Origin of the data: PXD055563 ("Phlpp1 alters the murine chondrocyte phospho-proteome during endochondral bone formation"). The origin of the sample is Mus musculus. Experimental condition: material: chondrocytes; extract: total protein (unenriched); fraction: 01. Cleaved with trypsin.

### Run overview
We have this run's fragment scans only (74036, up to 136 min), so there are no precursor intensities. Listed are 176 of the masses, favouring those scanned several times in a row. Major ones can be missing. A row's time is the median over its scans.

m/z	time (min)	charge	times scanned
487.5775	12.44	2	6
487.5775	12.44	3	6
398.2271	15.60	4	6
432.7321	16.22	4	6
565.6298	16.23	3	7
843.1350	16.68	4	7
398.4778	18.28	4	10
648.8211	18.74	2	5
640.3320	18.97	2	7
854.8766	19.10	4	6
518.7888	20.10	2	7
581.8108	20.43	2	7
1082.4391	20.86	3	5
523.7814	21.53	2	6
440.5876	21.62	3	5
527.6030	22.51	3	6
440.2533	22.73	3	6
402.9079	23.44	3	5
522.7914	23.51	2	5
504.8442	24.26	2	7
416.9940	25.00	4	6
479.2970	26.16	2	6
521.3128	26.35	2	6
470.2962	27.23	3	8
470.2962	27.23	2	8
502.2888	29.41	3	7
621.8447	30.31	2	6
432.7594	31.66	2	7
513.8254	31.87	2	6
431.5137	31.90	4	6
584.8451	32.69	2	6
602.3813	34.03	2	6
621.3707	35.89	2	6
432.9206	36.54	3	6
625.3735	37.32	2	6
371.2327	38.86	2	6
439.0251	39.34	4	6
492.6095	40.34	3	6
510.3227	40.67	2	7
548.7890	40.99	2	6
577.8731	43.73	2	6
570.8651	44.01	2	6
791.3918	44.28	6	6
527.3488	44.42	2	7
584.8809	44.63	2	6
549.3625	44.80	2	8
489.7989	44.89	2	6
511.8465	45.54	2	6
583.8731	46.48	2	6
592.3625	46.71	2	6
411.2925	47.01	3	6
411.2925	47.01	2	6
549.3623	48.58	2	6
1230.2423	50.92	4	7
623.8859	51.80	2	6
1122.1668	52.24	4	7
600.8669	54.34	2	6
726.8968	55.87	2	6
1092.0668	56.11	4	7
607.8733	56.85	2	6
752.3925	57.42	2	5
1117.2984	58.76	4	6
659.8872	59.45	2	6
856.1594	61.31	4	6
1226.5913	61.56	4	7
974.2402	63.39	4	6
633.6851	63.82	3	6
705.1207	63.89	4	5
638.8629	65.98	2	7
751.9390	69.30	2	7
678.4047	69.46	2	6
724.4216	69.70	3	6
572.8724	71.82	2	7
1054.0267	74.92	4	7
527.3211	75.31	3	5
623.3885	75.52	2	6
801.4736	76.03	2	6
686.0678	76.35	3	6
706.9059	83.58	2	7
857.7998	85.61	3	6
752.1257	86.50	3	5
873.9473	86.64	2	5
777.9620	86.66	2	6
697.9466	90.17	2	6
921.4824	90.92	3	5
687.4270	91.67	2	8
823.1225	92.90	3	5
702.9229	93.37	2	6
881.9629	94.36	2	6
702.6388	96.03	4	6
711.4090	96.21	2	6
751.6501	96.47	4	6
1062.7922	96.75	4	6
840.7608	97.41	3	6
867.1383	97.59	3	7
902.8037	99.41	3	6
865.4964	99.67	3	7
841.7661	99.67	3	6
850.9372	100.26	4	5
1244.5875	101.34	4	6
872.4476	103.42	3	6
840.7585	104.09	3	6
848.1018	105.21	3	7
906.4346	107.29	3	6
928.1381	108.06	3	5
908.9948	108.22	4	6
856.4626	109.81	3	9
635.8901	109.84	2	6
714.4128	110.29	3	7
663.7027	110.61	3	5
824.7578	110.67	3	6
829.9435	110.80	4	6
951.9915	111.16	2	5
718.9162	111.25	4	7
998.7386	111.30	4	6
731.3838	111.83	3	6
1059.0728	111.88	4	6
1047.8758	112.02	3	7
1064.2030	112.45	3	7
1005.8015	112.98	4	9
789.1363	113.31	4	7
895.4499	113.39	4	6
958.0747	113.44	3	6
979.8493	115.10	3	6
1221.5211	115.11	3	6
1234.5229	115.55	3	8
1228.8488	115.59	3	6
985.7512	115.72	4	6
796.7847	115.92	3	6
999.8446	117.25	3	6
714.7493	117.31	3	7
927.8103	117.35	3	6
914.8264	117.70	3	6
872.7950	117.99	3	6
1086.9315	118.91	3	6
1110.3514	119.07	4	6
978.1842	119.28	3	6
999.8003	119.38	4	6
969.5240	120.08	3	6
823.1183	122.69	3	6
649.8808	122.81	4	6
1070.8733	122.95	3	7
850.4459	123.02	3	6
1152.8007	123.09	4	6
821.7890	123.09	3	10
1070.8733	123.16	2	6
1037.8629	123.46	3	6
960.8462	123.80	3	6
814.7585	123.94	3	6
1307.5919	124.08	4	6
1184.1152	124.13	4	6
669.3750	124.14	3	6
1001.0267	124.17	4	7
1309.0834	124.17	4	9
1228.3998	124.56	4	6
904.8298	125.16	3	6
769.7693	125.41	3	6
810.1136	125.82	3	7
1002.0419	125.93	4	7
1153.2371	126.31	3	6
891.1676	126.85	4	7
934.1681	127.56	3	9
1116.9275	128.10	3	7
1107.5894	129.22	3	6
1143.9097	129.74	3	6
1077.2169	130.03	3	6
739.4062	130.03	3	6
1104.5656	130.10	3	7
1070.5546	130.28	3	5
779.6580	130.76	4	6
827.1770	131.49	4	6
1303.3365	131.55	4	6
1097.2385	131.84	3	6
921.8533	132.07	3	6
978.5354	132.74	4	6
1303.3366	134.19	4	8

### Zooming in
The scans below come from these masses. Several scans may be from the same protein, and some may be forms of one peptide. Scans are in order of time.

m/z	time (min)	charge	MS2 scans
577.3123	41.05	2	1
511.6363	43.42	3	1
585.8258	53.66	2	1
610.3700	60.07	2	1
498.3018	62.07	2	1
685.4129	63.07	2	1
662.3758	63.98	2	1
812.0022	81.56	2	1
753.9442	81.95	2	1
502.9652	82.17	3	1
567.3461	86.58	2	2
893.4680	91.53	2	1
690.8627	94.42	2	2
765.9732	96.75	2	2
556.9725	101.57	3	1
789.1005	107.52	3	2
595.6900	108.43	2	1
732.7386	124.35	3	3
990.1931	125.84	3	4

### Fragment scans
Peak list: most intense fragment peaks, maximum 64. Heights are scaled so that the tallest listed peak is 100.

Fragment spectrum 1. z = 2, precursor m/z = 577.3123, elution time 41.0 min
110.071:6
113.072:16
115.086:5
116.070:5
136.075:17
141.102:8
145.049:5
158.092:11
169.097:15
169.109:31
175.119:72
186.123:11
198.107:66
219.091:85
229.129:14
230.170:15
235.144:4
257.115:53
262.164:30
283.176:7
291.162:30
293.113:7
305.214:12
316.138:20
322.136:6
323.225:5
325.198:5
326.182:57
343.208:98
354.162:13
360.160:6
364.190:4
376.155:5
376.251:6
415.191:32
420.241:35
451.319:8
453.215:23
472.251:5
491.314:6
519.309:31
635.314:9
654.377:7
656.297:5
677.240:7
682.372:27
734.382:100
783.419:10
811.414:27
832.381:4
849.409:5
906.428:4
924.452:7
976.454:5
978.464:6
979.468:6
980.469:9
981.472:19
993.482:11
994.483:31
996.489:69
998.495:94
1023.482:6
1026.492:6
Proposed peptides:
1) [TMTpro]-DVYEPAR (prob. 0.99)
Source protein: ADP-ribosylhydrolase ARH3 (Adprs, Q8CG72)
Annotation: y6 734.38, y3 343.21, y1 175.12, y3-NH3 326.18, b1 420.24, b2 519.31, b4 811.41, b3 682.37, Imm-Y 136.08, y2-NH3 229.13, tag ion 305.21, y1-NH3 158.09, a4 783.42, y5 635.31, a3 654.38, a2 491.31, y3-H2O 325.20, y4 472.25

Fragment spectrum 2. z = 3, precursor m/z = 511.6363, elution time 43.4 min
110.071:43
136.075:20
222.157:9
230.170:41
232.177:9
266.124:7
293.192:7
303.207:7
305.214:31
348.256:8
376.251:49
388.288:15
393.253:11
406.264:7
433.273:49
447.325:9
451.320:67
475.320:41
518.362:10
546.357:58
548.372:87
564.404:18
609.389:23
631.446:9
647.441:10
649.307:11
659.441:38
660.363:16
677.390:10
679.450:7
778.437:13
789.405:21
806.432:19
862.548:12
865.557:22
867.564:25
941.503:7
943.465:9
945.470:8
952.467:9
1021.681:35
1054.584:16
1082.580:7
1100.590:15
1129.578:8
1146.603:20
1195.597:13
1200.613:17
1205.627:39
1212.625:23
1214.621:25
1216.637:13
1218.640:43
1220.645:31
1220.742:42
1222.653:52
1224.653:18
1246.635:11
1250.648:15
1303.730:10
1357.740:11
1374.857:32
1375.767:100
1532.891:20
Proposed peptides:
1) [TMTpro]-TRDEYIK[TMTpro] (prob. 0.90)
Source protein: CD109 antigen (Cd109, Q8R422)
Annotation: y1 451.32, tag ion 305.21, b4-NH3 789.41, precursor 1532.89, Imm-Y 136.08, b4 806.43, y2 564.40, a6 1054.58, b3-NH3 660.36, a4 778.44, b3 677.39, b5-NH3 952.47, b1 406.26, b6 1082.58

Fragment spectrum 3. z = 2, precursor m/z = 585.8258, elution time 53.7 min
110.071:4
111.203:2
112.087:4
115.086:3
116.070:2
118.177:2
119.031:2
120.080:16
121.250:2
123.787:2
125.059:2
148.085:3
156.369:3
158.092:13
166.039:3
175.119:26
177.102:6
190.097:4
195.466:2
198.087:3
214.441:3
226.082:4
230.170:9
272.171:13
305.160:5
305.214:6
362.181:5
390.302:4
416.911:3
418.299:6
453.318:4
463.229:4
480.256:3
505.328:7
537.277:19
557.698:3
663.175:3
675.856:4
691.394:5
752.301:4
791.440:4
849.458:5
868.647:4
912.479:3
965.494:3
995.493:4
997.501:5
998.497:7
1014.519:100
Proposed peptides:
1) [TMTpro]-ISEGTGFR (prob. 0.99)
Source protein: Probable ATP-dependent RNA helicase DDX52 (Ddx52, Q8K301)
Annotation: y1 175.12, y5 537.28, Imm-F 120.08, y1-NH3 158.09, b2 505.33, tag ion 305.21, b1 418.30, b6 849.46, y3-NH3 362.18, b4 691.39, y2-NH3 305.16, Imm-R-NH3 112.09, a1 390.30, y4-NH3 463.23, y4 480.26

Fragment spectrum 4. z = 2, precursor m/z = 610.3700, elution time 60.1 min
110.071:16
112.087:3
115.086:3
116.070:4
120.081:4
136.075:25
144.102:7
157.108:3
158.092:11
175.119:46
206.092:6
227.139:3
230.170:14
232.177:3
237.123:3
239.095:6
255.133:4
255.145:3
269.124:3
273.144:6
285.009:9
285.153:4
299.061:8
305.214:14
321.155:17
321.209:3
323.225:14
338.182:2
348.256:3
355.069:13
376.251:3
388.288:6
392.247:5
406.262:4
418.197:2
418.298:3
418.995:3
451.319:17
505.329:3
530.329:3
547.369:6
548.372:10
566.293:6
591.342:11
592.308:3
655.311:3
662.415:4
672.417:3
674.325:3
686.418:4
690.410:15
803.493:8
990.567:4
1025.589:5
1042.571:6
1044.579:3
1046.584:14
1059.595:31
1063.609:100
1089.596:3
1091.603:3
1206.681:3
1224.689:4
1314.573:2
Proposed peptides:
1) [TMTpro]-TQGVLLER (prob. 0.98)
Source protein: Probable ATP-dependent RNA helicase DDX52 (Ddx52, Q8K301)
Annotation: y1 175.12, b4 690.41, tag ion 305.21, y1-NH3 158.09, b3 591.34, b5 803.49, b1 406.26, a4 662.42, y6 686.42, Imm-R-NH3 112.09, y1-H2O 157.11, y4 530.33

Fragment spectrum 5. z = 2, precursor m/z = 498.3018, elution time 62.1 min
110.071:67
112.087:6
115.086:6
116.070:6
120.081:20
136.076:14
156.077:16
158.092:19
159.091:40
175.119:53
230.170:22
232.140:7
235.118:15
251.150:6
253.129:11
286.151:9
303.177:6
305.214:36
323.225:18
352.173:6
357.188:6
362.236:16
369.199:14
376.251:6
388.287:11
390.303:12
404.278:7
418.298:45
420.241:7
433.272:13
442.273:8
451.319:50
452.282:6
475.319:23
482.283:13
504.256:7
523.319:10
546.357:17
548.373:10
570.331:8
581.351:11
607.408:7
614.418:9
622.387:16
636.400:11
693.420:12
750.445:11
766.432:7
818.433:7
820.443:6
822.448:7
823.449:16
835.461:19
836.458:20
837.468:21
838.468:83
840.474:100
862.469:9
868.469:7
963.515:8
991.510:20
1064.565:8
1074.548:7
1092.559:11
Proposed peptides:
1) [TMTpro]-GIFAGAR (prob. 0.90)
2) [TMTpro]-GLFAAGR (prob. 0.05)
Another sequence also explains some of the peaks.
Source protein: E3 ubiquitin-protein ligase MIB1 (Mib1, Q80SY4)
Annotation, assuming the first: y1 175.12, tag ion 305.21, b2 475.32, Imm-F 120.08, y1-NH3 158.09, b1 362.24, b3 622.39, b4 693.42, b5 750.45, y3-NH3 286.15, y5-NH3 504.26, y4-NH3 357.19, y3 303.18, Imm-R-NH3 112.09
Probable co-eluting peptide: [TMTpro]-RNSAEETWMVIHGR, charge 4, m/z 498.26; its peaks: y2 232.14, y3 369.20, y4 482.28, y5 581.35, b5 862.47, b6 991.51, b7 1092.56

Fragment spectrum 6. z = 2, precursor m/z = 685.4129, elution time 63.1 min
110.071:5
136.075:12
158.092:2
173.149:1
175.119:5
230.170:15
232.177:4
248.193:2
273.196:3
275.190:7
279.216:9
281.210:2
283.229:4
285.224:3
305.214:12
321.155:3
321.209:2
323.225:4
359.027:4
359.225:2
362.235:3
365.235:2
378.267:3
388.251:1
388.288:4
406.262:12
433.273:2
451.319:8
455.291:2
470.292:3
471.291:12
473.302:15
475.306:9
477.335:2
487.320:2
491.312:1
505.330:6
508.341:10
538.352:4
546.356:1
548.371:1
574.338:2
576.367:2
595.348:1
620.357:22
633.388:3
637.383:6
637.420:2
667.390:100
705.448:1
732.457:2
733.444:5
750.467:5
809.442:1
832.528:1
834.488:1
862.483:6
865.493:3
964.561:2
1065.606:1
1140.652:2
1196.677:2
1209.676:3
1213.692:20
Proposed peptides:
1) [TMTpro]-TVDIEGK[TMTpro] (prob. 0.99)
Source protein: Ras-related protein Rab-13 (Rab13, Q9DD03)
Annotation: b3 620.36, b1 406.26, tag ion 305.21, y2 508.34, y1 451.32, b2 505.33, y3 637.38, b5 862.48, y4 750.47, b4 733.44, y5 865.49, a1 378.27, y4-H2O 732.46, a2 477.34, y6 964.56, b2-H2O 487.32, y2-NH3 491.31, a5 834.49, a4 705.45

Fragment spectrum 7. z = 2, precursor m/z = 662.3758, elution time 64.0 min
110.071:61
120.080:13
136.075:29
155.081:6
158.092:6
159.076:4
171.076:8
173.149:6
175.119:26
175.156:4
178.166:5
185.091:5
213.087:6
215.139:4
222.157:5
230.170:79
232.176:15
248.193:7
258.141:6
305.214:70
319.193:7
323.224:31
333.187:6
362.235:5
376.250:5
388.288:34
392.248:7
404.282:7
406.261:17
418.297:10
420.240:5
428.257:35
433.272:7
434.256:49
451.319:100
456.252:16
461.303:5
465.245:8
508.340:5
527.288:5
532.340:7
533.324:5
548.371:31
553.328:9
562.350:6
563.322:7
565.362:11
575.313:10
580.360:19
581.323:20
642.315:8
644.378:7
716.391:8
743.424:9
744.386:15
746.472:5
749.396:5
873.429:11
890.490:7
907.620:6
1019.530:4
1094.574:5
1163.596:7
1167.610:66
Proposed peptides: none found

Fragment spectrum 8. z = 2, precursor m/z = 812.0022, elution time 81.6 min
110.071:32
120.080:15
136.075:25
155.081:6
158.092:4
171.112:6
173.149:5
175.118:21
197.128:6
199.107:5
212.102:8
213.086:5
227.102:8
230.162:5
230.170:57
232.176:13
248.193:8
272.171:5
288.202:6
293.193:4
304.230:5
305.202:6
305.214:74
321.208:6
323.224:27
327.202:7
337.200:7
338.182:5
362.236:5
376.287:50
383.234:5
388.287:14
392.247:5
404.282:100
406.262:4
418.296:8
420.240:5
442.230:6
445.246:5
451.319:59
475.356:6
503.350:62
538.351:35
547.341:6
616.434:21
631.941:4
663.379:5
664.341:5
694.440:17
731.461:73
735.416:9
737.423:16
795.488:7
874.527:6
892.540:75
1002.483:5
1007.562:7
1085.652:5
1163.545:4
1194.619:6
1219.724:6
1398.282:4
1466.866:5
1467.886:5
Proposed peptides:
1) [TMTpro]-VVLDPTGVSK[TMTpro] (prob. 0.99)
Source protein: tRNA selenocysteine 1-associated protein 1 (Trnau1ap, Q80VC6)
Annotation: b1 404.28, y6 892.54, tag ion 305.21, b4 731.46, b2 503.35, y1 451.32, a1 376.29, y2 538.35, b3 616.43, y4 694.44, y7 1007.56, y5 795.49, a2 475.36, internal PT-CO 171.11, y9 1219.72, internal PTGVS 442.23, y6-H2O 874.53, internal DP 213.09, internal PT 199.11, b8 1085.65

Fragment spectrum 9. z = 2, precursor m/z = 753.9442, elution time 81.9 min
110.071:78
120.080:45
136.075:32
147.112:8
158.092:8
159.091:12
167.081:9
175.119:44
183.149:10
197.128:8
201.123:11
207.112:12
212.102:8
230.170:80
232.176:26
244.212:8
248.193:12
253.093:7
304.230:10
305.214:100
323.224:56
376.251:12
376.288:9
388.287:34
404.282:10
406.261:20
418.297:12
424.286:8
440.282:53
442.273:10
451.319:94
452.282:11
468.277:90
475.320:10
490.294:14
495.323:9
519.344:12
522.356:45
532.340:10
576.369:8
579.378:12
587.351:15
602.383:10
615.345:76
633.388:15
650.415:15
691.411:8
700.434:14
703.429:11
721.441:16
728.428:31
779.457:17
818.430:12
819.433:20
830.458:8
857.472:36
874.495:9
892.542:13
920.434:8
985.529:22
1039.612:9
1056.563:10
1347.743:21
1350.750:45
Proposed peptides:
1) [TMTpro]-YFLEQAK[TMTpro] (prob. 0.99)
Source protein: Probable ATP-dependent RNA helicase DDX52 (Ddx52, Q8K301)
Annotation: tag ion 305.21, y1 451.32, b1 468.28, b2 615.35, a1 440.28, y2 522.36, Imm-F 120.08, b4 857.47, Imm-Y 136.08, b3 728.43, b5 985.53, y4 779.46, a2 587.35, y3 650.42, y3-NH3 633.39, a3 700.43, y5 892.54, b6 1056.56, y6 1039.61

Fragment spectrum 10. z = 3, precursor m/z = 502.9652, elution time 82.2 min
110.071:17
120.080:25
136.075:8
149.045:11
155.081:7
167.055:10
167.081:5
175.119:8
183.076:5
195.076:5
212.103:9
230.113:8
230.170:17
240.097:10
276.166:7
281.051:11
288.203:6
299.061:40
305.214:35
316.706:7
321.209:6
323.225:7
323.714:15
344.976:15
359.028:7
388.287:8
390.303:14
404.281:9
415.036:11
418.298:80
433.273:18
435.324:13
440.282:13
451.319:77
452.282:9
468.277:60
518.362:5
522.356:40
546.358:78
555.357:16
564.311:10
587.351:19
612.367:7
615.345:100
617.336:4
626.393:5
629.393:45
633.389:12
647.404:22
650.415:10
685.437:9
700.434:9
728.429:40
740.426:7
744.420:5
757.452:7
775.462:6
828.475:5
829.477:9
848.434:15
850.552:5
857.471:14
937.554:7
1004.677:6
Same neutral mass as scan 9, at another charge and at about the same time. Recurring here: scan 9's b1, b2, b3, b4, y1, y2 and y3.
Proposed peptides:
1) [TMTpro]-YFLEQAK[TMTpro] (prob. 0.99)
Source protein: Probable ATP-dependent RNA helicase DDX52 (Ddx52, Q8K301)
Annotation: b2 615.35, y1 451.32, b1 468.28, y2 522.36, b3 728.43, tag ion 305.21, Imm-F 120.08, a2 587.35, b4 857.47, a1 440.28, y3-NH3 633.39, y3 650.42, a4 829.48, a3 700.43, Imm-Y 136.08

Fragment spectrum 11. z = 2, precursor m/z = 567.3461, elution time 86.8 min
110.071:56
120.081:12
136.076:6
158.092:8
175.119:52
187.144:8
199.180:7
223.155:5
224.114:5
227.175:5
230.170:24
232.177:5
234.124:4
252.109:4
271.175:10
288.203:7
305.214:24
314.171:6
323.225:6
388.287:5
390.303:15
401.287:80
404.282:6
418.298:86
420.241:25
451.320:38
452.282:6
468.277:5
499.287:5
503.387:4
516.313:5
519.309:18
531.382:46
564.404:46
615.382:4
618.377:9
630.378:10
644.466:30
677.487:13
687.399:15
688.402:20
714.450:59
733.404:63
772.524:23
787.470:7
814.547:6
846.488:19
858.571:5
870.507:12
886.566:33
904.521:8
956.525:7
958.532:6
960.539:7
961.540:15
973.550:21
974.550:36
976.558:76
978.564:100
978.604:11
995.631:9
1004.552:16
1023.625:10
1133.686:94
Proposed peptides:
1) [TMTpro]-DVVDLIR (prob. 0.95)
Source protein: Hexokinase-2 (Hk2, O08528) (or a close relative)
Annotation: precursor 1133.69, y3 401.29, b4 733.40, y6 714.45, y1 175.12, b1 420.24, tag ion 305.21, b5 846.49, b2 519.31, y2-NH3 271.18, b3 618.38, y1-NH3 158.09, y2 288.20, internal VVD 314.17, y4 516.31, y4-NH3 499.29, y5 615.38

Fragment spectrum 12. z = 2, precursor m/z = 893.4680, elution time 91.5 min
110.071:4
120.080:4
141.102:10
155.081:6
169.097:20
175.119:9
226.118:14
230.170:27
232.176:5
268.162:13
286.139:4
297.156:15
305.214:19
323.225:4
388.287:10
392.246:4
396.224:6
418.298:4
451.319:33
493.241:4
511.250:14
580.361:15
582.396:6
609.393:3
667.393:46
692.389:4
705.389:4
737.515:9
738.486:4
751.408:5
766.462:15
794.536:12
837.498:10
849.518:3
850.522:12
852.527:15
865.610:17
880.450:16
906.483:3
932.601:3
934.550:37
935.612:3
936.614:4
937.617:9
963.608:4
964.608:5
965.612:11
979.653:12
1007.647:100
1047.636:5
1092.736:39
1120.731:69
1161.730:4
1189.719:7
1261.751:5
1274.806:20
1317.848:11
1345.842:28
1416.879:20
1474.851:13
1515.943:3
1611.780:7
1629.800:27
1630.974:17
Proposed peptides:
1) [TMTpro]-SSVNVDEAFSSLAR (prob. 0.90)
Source protein: Ras-related protein Rab-13 (Rab13, Q9DD03)
Annotation: tag ion 305.21, y8 880.45, y1 175.12, y7 751.41, Imm-F 120.08, b4 692.39, b1 392.25, b6 906.48

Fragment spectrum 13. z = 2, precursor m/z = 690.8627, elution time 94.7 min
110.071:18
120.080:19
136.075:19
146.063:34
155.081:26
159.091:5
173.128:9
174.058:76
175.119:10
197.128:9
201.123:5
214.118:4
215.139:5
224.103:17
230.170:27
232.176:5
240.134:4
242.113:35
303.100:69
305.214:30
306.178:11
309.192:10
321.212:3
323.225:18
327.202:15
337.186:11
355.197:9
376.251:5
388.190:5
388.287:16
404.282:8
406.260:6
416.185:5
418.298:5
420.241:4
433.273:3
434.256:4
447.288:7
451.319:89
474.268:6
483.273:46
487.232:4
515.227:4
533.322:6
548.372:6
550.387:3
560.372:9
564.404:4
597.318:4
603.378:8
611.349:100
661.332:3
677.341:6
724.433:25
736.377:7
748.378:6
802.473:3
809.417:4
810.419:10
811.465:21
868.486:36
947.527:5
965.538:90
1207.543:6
Proposed peptides:
1) [Acetyl]-MEIPGSLC[Carbamidomethyl]K[TMTpro] (prob. 0.99)
Source protein: Bifunctional 3'-phosphoadenosine 5'-phosphosulfate synthase 1 (Papss1, Q60967)
Annotation: y2 611.35, y6 965.54, y1 451.32, b1 174.06, b2 303.10, y6(2+) 483.27, y5 868.49, internal PGS 242.11, a1 146.06, tag ion 305.21, internal PG 155.08, y3 724.43, y4 811.47, internal PGS-H2O 224.10, internal IPGS 355.20, internal SL-CO 173.13, y6-H2O(2+) 474.27, y6-H2O 947.53, internal SL 201.12, a3 388.19, b3 416.19, internal PGSLC[Carbamidomethyl] 515.23

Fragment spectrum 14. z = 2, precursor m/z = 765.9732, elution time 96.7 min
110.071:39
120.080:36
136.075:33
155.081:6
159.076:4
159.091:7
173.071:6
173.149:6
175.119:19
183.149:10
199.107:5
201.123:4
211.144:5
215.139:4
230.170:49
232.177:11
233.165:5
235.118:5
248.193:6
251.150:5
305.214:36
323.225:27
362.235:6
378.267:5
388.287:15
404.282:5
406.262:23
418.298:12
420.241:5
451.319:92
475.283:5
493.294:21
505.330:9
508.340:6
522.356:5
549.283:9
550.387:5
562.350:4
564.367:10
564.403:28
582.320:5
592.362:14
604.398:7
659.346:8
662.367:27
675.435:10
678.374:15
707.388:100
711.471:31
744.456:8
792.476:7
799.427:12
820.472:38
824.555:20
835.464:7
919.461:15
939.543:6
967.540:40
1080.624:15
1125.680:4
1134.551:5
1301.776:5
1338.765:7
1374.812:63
Proposed peptides:
1) [TMTpro]-TSVDIFIK[TMTpro] (prob. 0.99)
Source protein: CD109 antigen (Cd109, Q8R422)
Annotation: b4 707.39, y1 451.32, b6 967.54, b5 820.47, tag ion 305.21, Imm-F 120.08, y3 711.47, y2 564.40, b1 406.26, b2 493.29, y4 824.56, b7 1080.62, b3 592.36, a3 564.37, a5 792.48, a6 939.54, b2-H2O 475.28, a1 378.27, y7 1125.68

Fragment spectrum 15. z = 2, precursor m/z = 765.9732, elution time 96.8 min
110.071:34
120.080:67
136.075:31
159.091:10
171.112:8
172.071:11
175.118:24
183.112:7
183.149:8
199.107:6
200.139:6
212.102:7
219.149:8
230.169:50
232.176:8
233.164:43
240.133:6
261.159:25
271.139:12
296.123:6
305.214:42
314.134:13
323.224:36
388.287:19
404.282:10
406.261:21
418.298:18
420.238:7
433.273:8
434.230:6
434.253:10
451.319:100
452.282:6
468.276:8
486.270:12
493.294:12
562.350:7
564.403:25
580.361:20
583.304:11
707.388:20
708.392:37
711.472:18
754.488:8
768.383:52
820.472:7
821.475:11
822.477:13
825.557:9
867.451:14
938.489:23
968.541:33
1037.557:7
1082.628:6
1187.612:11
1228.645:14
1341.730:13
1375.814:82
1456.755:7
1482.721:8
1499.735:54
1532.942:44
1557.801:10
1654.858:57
The same precursor as scan 14 and at about the same time. Recurring here: that scan's b1, b2, b4, b5, y1, y2 and y3.
Proposed peptides:
1) [TMTpro]-TSVDIFIK[TMTpro] (prob. 0.98)
Source protein: CD109 antigen (Cd109, Q8R422)
Annotation: y1 451.32, Imm-F 120.08, tag ion 305.21, y2 564.40, b1 406.26, b4 707.39, y3 711.47, b2 493.29, b5 820.47

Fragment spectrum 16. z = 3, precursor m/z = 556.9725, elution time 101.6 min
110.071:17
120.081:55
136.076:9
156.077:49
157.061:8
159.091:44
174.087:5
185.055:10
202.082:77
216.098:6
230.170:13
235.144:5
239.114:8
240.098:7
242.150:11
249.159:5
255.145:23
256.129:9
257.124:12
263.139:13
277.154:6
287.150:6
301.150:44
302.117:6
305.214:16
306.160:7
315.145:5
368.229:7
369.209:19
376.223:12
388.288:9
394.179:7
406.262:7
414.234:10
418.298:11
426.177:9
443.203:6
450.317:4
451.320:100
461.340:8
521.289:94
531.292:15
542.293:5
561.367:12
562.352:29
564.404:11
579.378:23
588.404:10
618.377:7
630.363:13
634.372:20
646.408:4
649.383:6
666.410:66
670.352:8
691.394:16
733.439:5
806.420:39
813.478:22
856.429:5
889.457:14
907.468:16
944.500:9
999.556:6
Proposed peptides:
1) SNVIQQWFSQK[TMTpro] (prob. 0.99)
Source protein: CD109 antigen (Cd109, Q8R422)
Annotation: y1 451.32, b2 202.08, y3 666.41, Imm-F 120.08, b3 301.15, Imm-W 159.09, y2-NH3 562.35, y2 579.38, y4 813.48, tag ion 305.21, internal QQ 257.12, y2-H2O 561.37, internal IQ 242.15, b4 414.23, b2-NH3 185.06, b6 670.35, y5 999.56, internal QW-CO 287.15, internal SQ 216.10, internal QQW 443.20, y3-NH3 649.38, internal QW 315.15, b7 856.43, b5 542.29, a2 174.09

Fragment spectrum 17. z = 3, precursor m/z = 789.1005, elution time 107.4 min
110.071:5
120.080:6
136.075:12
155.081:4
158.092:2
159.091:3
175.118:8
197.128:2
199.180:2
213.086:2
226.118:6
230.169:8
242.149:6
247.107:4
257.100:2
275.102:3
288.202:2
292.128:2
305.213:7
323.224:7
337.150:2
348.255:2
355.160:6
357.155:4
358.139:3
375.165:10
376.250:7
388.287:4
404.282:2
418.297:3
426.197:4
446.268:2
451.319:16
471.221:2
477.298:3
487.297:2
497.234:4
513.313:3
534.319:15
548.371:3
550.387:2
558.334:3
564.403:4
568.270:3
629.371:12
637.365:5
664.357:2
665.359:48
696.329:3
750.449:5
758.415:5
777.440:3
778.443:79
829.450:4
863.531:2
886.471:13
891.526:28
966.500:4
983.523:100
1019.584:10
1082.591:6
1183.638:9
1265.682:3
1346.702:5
Proposed peptides:
1) [TMTpro]-ATGMLLQYTVPGAEAAAQLR (prob. 0.99)
Source protein: Zinc finger FYVE domain-containing protein 21 (Zfyve21, Q8VCM3)
Annotation: y10 983.52, b5 778.44, b4 665.36, b6 891.53, b3 534.32, y9 886.47, y6 629.37, Imm-Y 136.08, b7 1019.58, y12 1183.64, y1 175.12, tag ion 305.21, b1 376.25, internal PGAE 355.16, internal LQ 242.15, internal PGA 226.12, y11 1082.59, a4 637.37, y7 758.42, a5 750.45, y13 1346.70, y10-NH3 966.50, internal PGAEA 426.20, y8 829.45, internal PG 155.08, internal PGAEAA 497.23, b9-H2O 1265.68, y5 558.33, b2 477.30, y4 487.30, internal VP 197.13, y2 288.20, internal QY 292.13, a6 863.53, a1 348.26, y1-NH3 158.09

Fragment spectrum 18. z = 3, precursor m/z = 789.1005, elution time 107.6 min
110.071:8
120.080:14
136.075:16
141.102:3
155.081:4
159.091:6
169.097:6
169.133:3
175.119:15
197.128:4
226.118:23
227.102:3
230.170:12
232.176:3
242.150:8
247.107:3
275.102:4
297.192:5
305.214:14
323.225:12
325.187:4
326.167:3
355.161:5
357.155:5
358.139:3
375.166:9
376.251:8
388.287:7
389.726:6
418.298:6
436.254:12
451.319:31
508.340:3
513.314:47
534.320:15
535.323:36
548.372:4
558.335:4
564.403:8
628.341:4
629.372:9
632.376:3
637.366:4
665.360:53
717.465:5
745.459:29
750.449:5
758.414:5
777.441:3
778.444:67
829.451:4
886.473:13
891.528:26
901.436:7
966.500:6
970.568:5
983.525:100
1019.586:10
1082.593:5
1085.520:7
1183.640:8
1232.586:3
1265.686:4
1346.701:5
Same precursor as scan 17 and at about the same time. Recurring here: that scan's y6, y7, y8, y9, y10, y11, y12 and y13.
Proposed peptides:
1) [TMTpro]-ATGMLLQYTVPGAEAAAQLR (prob. 0.99)
Source protein: Zinc finger FYVE domain-containing protein 21 (Zfyve21, Q8VCM3)
Annotation: y10 983.53, b5 778.44, b4 665.36, b6 891.53, internal PGA 226.12, Imm-Y 136.08, y1 175.12, b3 534.32, tag ion 305.21, y9 886.47, b7 1019.59, y6 629.37, internal LQ 242.15, y12 1183.64, b1 376.25, y10-NH3 966.50, internal PGAE 355.16, y11 1082.59, a5 750.45, y13 1346.70, y7 758.41, internal PG 155.08, y5 558.34, a4 637.37, y8 829.45, b9-H2O 1265.69, internal VPGA 325.19, internal VP 197.13, internal VP-CO 169.13
Probable co-eluting peptide: [TMTpro]-MVPIPAGVFTM[Oxidation]GTDDPQIR, charge 3, m/z 789.08; its peaks: y4 513.31, b2 535.32, y5 628.34, b3 632.38, b4 745.46, y8 901.44, b7 970.57

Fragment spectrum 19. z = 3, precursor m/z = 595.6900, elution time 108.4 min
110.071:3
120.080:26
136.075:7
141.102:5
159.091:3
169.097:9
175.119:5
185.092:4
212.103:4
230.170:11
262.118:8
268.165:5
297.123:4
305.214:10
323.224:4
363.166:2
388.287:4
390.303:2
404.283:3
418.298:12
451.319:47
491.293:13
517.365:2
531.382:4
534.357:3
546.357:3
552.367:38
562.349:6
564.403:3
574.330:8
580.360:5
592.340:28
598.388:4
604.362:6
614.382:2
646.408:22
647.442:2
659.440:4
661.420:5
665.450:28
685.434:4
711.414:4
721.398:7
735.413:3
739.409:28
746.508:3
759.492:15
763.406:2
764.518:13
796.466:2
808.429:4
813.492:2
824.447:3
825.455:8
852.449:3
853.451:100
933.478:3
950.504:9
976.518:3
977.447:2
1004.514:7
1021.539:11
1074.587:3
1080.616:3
Proposed peptides:
1) [TMTpro]-WTFNPAVLTK[TMTpro] (prob. 0.99)
Source protein: E3 ubiquitin-protein ligase MIB1 (Mib1, Q80SY4)
Annotation: b4 853.45, y1 451.32, y2 552.37, b2 592.34, b3 739.41, y3 665.45, Imm-F 120.08, y4 764.52, b1 491.29, b6 1021.54, tag ion 305.21, internal PA 169.10, b5 950.50, a4 825.46, b2-H2O 574.33, internal FN 262.12, b6-NH3 1004.51, b3-H2O 721.40, internal PA-CO 141.10, internal PAV 268.17, a3 711.41, internal NP 212.10, Imm-W 159.09, y2-H2O 534.36, y4-H2O 746.51, b5-NH3 933.48, y3-H2O 647.44, internal TFN 363.17

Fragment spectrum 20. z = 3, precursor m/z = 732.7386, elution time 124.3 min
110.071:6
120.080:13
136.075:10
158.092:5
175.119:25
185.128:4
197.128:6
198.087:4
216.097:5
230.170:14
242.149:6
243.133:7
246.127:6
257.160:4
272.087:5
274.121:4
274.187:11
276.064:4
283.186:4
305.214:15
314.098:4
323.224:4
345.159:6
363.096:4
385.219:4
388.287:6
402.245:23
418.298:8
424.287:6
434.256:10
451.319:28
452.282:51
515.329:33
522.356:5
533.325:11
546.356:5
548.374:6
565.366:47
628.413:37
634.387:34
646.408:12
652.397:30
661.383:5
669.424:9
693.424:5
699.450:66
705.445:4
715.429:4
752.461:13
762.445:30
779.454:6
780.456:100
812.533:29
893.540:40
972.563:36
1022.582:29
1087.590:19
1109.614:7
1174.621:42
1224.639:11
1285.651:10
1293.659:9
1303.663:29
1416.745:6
Proposed peptides:
1) [TMTpro]-FLSQIESDC[Carbamidomethyl]LALLQVR (prob. 0.99)
Source protein: Hexokinase-2 (Hk2, O08528)
Annotation: b4 780.46, y6 699.45, b1 452.28, b2 565.37, y10 1174.62, b5 893.54, y5 628.41, y8 972.56, b3-H2O 634.39, y4 515.33, b3 652.40, b4-H2O 762.45, b6 1022.58, y7 812.53, y11 1303.66, y1 175.12, y3 402.25, y9 1087.59, tag ion 305.21, Imm-F 120.08, a4 752.46, y2 274.19, b8 1224.64, y11-H2O 1285.65, internal IE 243.13, b7 1109.61, a1 424.29, internal C[Carbamidomethyl]L-CO 246.13, internal QI 242.15, y12 1416.75, internal C[Carbamidomethyl]LA 345.16, internal SQ 216.10, y1-NH3 158.09, y3-NH3 385.22, internal DC[Carbamidomethyl] 276.06, internal LA 185.13, internal C[Carbamidomethyl]L 274.12, internal SDC[Carbamidomethyl] 363.10, internal SQ-H2O 198.09, y2-NH3 257.16

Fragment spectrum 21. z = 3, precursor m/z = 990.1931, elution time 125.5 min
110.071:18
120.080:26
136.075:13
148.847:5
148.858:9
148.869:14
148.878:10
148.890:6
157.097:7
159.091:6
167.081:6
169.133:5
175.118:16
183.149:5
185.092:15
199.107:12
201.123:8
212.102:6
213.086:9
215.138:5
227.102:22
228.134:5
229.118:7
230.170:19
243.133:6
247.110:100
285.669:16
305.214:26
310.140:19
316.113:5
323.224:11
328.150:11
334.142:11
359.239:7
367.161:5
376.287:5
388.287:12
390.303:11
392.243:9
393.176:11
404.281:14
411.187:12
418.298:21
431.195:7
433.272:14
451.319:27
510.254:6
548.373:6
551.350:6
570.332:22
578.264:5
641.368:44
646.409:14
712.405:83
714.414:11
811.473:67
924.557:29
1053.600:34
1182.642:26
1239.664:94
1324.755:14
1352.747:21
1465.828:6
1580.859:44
Proposed peptides:
1) [TMTpro]-QHAAVLEEGILDPETTVVAIFPSPM (prob. 0.99)
Source protein: Bifunctional 3'-phosphoadenosine 5'-phosphosulfate synthase 1 (Papss1, Q60967)
Annotation: y2 247.11, b9 1239.66, b4 712.41, b5 811.47, b12 1580.86, b3 641.37, b7 1053.60, b6 924.56, Imm-F 120.08, tag ion 305.21, b8 1182.64, internal PE 227.10, b2 570.33, b10 1352.75, internal PET-H2O 310.14, Imm-H 110.07, b2(2+) 285.67, internal PS 185.09, b1 433.27, a10 1324.76, internal PE-CO 199.11, internal PET 328.15, y3 334.14, internal DP 213.09, internal TV 201.12, y4 431.20, internal LD 229.12, internal PS-CO 157.10, internal PS-H2O 167.08, internal LE 243.13, b11 1465.83, internal EEG 316.11, internal LE-CO 215.14, y5 578.26

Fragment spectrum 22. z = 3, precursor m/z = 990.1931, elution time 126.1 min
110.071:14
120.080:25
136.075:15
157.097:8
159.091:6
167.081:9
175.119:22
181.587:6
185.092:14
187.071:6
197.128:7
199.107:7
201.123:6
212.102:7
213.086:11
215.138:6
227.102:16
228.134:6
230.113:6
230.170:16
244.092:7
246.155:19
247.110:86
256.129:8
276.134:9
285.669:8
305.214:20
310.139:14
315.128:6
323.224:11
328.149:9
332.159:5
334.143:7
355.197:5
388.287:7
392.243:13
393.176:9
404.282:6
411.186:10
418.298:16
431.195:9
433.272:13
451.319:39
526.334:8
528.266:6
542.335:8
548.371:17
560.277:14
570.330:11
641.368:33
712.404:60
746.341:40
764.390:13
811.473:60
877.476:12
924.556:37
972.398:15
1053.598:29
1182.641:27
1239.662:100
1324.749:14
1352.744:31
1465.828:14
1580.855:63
The same precursor as scan 21. Shared peaks include that scan's b8, b9, b10, b11, b12, y2, y3 and y4.
Proposed peptides:
1) [TMTpro]-QHAAVLEEGILDPETTVVAIFPSPM (prob. 0.99)
Source protein: Bifunctional 3'-phosphoadenosine 5'-phosphosulfate synthase 1 (Papss1, Q60967)
Annotation: b9 1239.66, y2 247.11, b12 1580.86, b5 811.47, b4 712.40, b6 924.56, b3 641.37, b10 1352.74, b7 1053.60, b8 1182.64, Imm-F 120.08, tag ion 305.21, internal PE 227.10, Imm-H 110.07, internal PS 185.09, a10 1324.75, b11 1465.83, internal PET-H2O 310.14, b1 433.27, b2 570.33, internal DP 213.09, internal PS-H2O 167.08, y4 431.20, internal PET 328.15, b2(2+) 285.67, a2 542.34, internal PS-CO 157.10, y3 334.14, internal PE-CO 199.11, internal TV 201.12, internal PETTV 528.27, internal EG 187.07, internal FPS 332.16

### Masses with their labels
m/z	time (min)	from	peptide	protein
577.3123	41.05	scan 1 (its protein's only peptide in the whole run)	[TMTpro]-DVYEPAR	Adprs (rests on one peptide)
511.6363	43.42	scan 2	[TMTpro]-TRDEYIK[TMTpro]	Cd109
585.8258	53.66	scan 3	[TMTpro]-ISEGTGFR	Ddx52
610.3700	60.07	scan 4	[TMTpro]-TQGVLLER	Ddx52
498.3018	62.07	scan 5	[TMTpro]-GIFAGAR	Mib1
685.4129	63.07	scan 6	[TMTpro]-TVDIEGK[TMTpro]	Rab13
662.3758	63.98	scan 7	unlabelled	-
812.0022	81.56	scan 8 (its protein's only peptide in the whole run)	[TMTpro]-VVLDPTGVSK[TMTpro]	Trnau1ap (rests on one peptide)
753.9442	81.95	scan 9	[TMTpro]-YFLEQAK[TMTpro]	Ddx52
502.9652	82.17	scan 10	[TMTpro]-YFLEQAK[TMTpro]	Ddx52
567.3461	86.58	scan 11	[TMTpro]-DVVDLIR	Hk2 (or a close relative)
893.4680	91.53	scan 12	[TMTpro]-SSVNVDEAFSSLAR	Rab13
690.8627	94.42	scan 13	[Acetyl]-MEIPGSLC[Carbamidomethyl]K[TMTpro]	Papss1
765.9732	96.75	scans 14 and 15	[TMTpro]-TSVDIFIK[TMTpro]	Cd109
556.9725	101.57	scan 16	SNVIQQWFSQK[TMTpro]	Cd109
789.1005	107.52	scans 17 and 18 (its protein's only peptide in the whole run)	[TMTpro]-ATGMLLQYTVPGAEAAAQLR	Zfyve21 (rests on one peptide)
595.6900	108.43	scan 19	[TMTpro]-WTFNPAVLTK[TMTpro]	Mib1
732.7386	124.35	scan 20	[TMTpro]-FLSQIESDC[Carbamidomethyl]LALLQVR	Hk2
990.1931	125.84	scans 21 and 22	[TMTpro]-QHAAVLEEGILDPETTVVAIFPSPM	Papss1

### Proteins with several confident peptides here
- Scans 2, 14, 15 and 16: 3 peptides of CD109 antigen (Cd109, Q8R422). These scans cover residues 161-168, 172-182 and 474-480 of its 1442 residues.
- Scans 3, 4, 9 and 10: 3 peptides of Probable ATP-dependent RNA helicase DDX52 (Ddx52, Q8K301). These scans cover residues 74-81, 258-265 and 573-579 of its 598 residues.
- Scans 5 and 19: 2 peptides of E3 ubiquitin-protein ligase MIB1 (Mib1, Q80SY4). These scans cover residues 150-156 and 304-313 of its 1006 residues.
- Scans 6 and 12: 2 peptides of Ras-related protein Rab-13 (Rab13, Q9DD03). These scans cover residues 49-55 and 154-167 of its 202 residues.
- Scans 11 and 20: 2 peptides of Hexokinase-2 (Hk2, O08528). These scans cover residues 184-190 and 786-801 of its 917 residues. 1 of the peptides could also come from a close relative.
- Scans 13, 21 and 22: 2 peptides of Bifunctional 3'-phosphoadenosine 5'-phosphosulfate synthase 1 (Papss1, Q60967). These scans cover residues 1-9 and 471-495 of its 624 residues.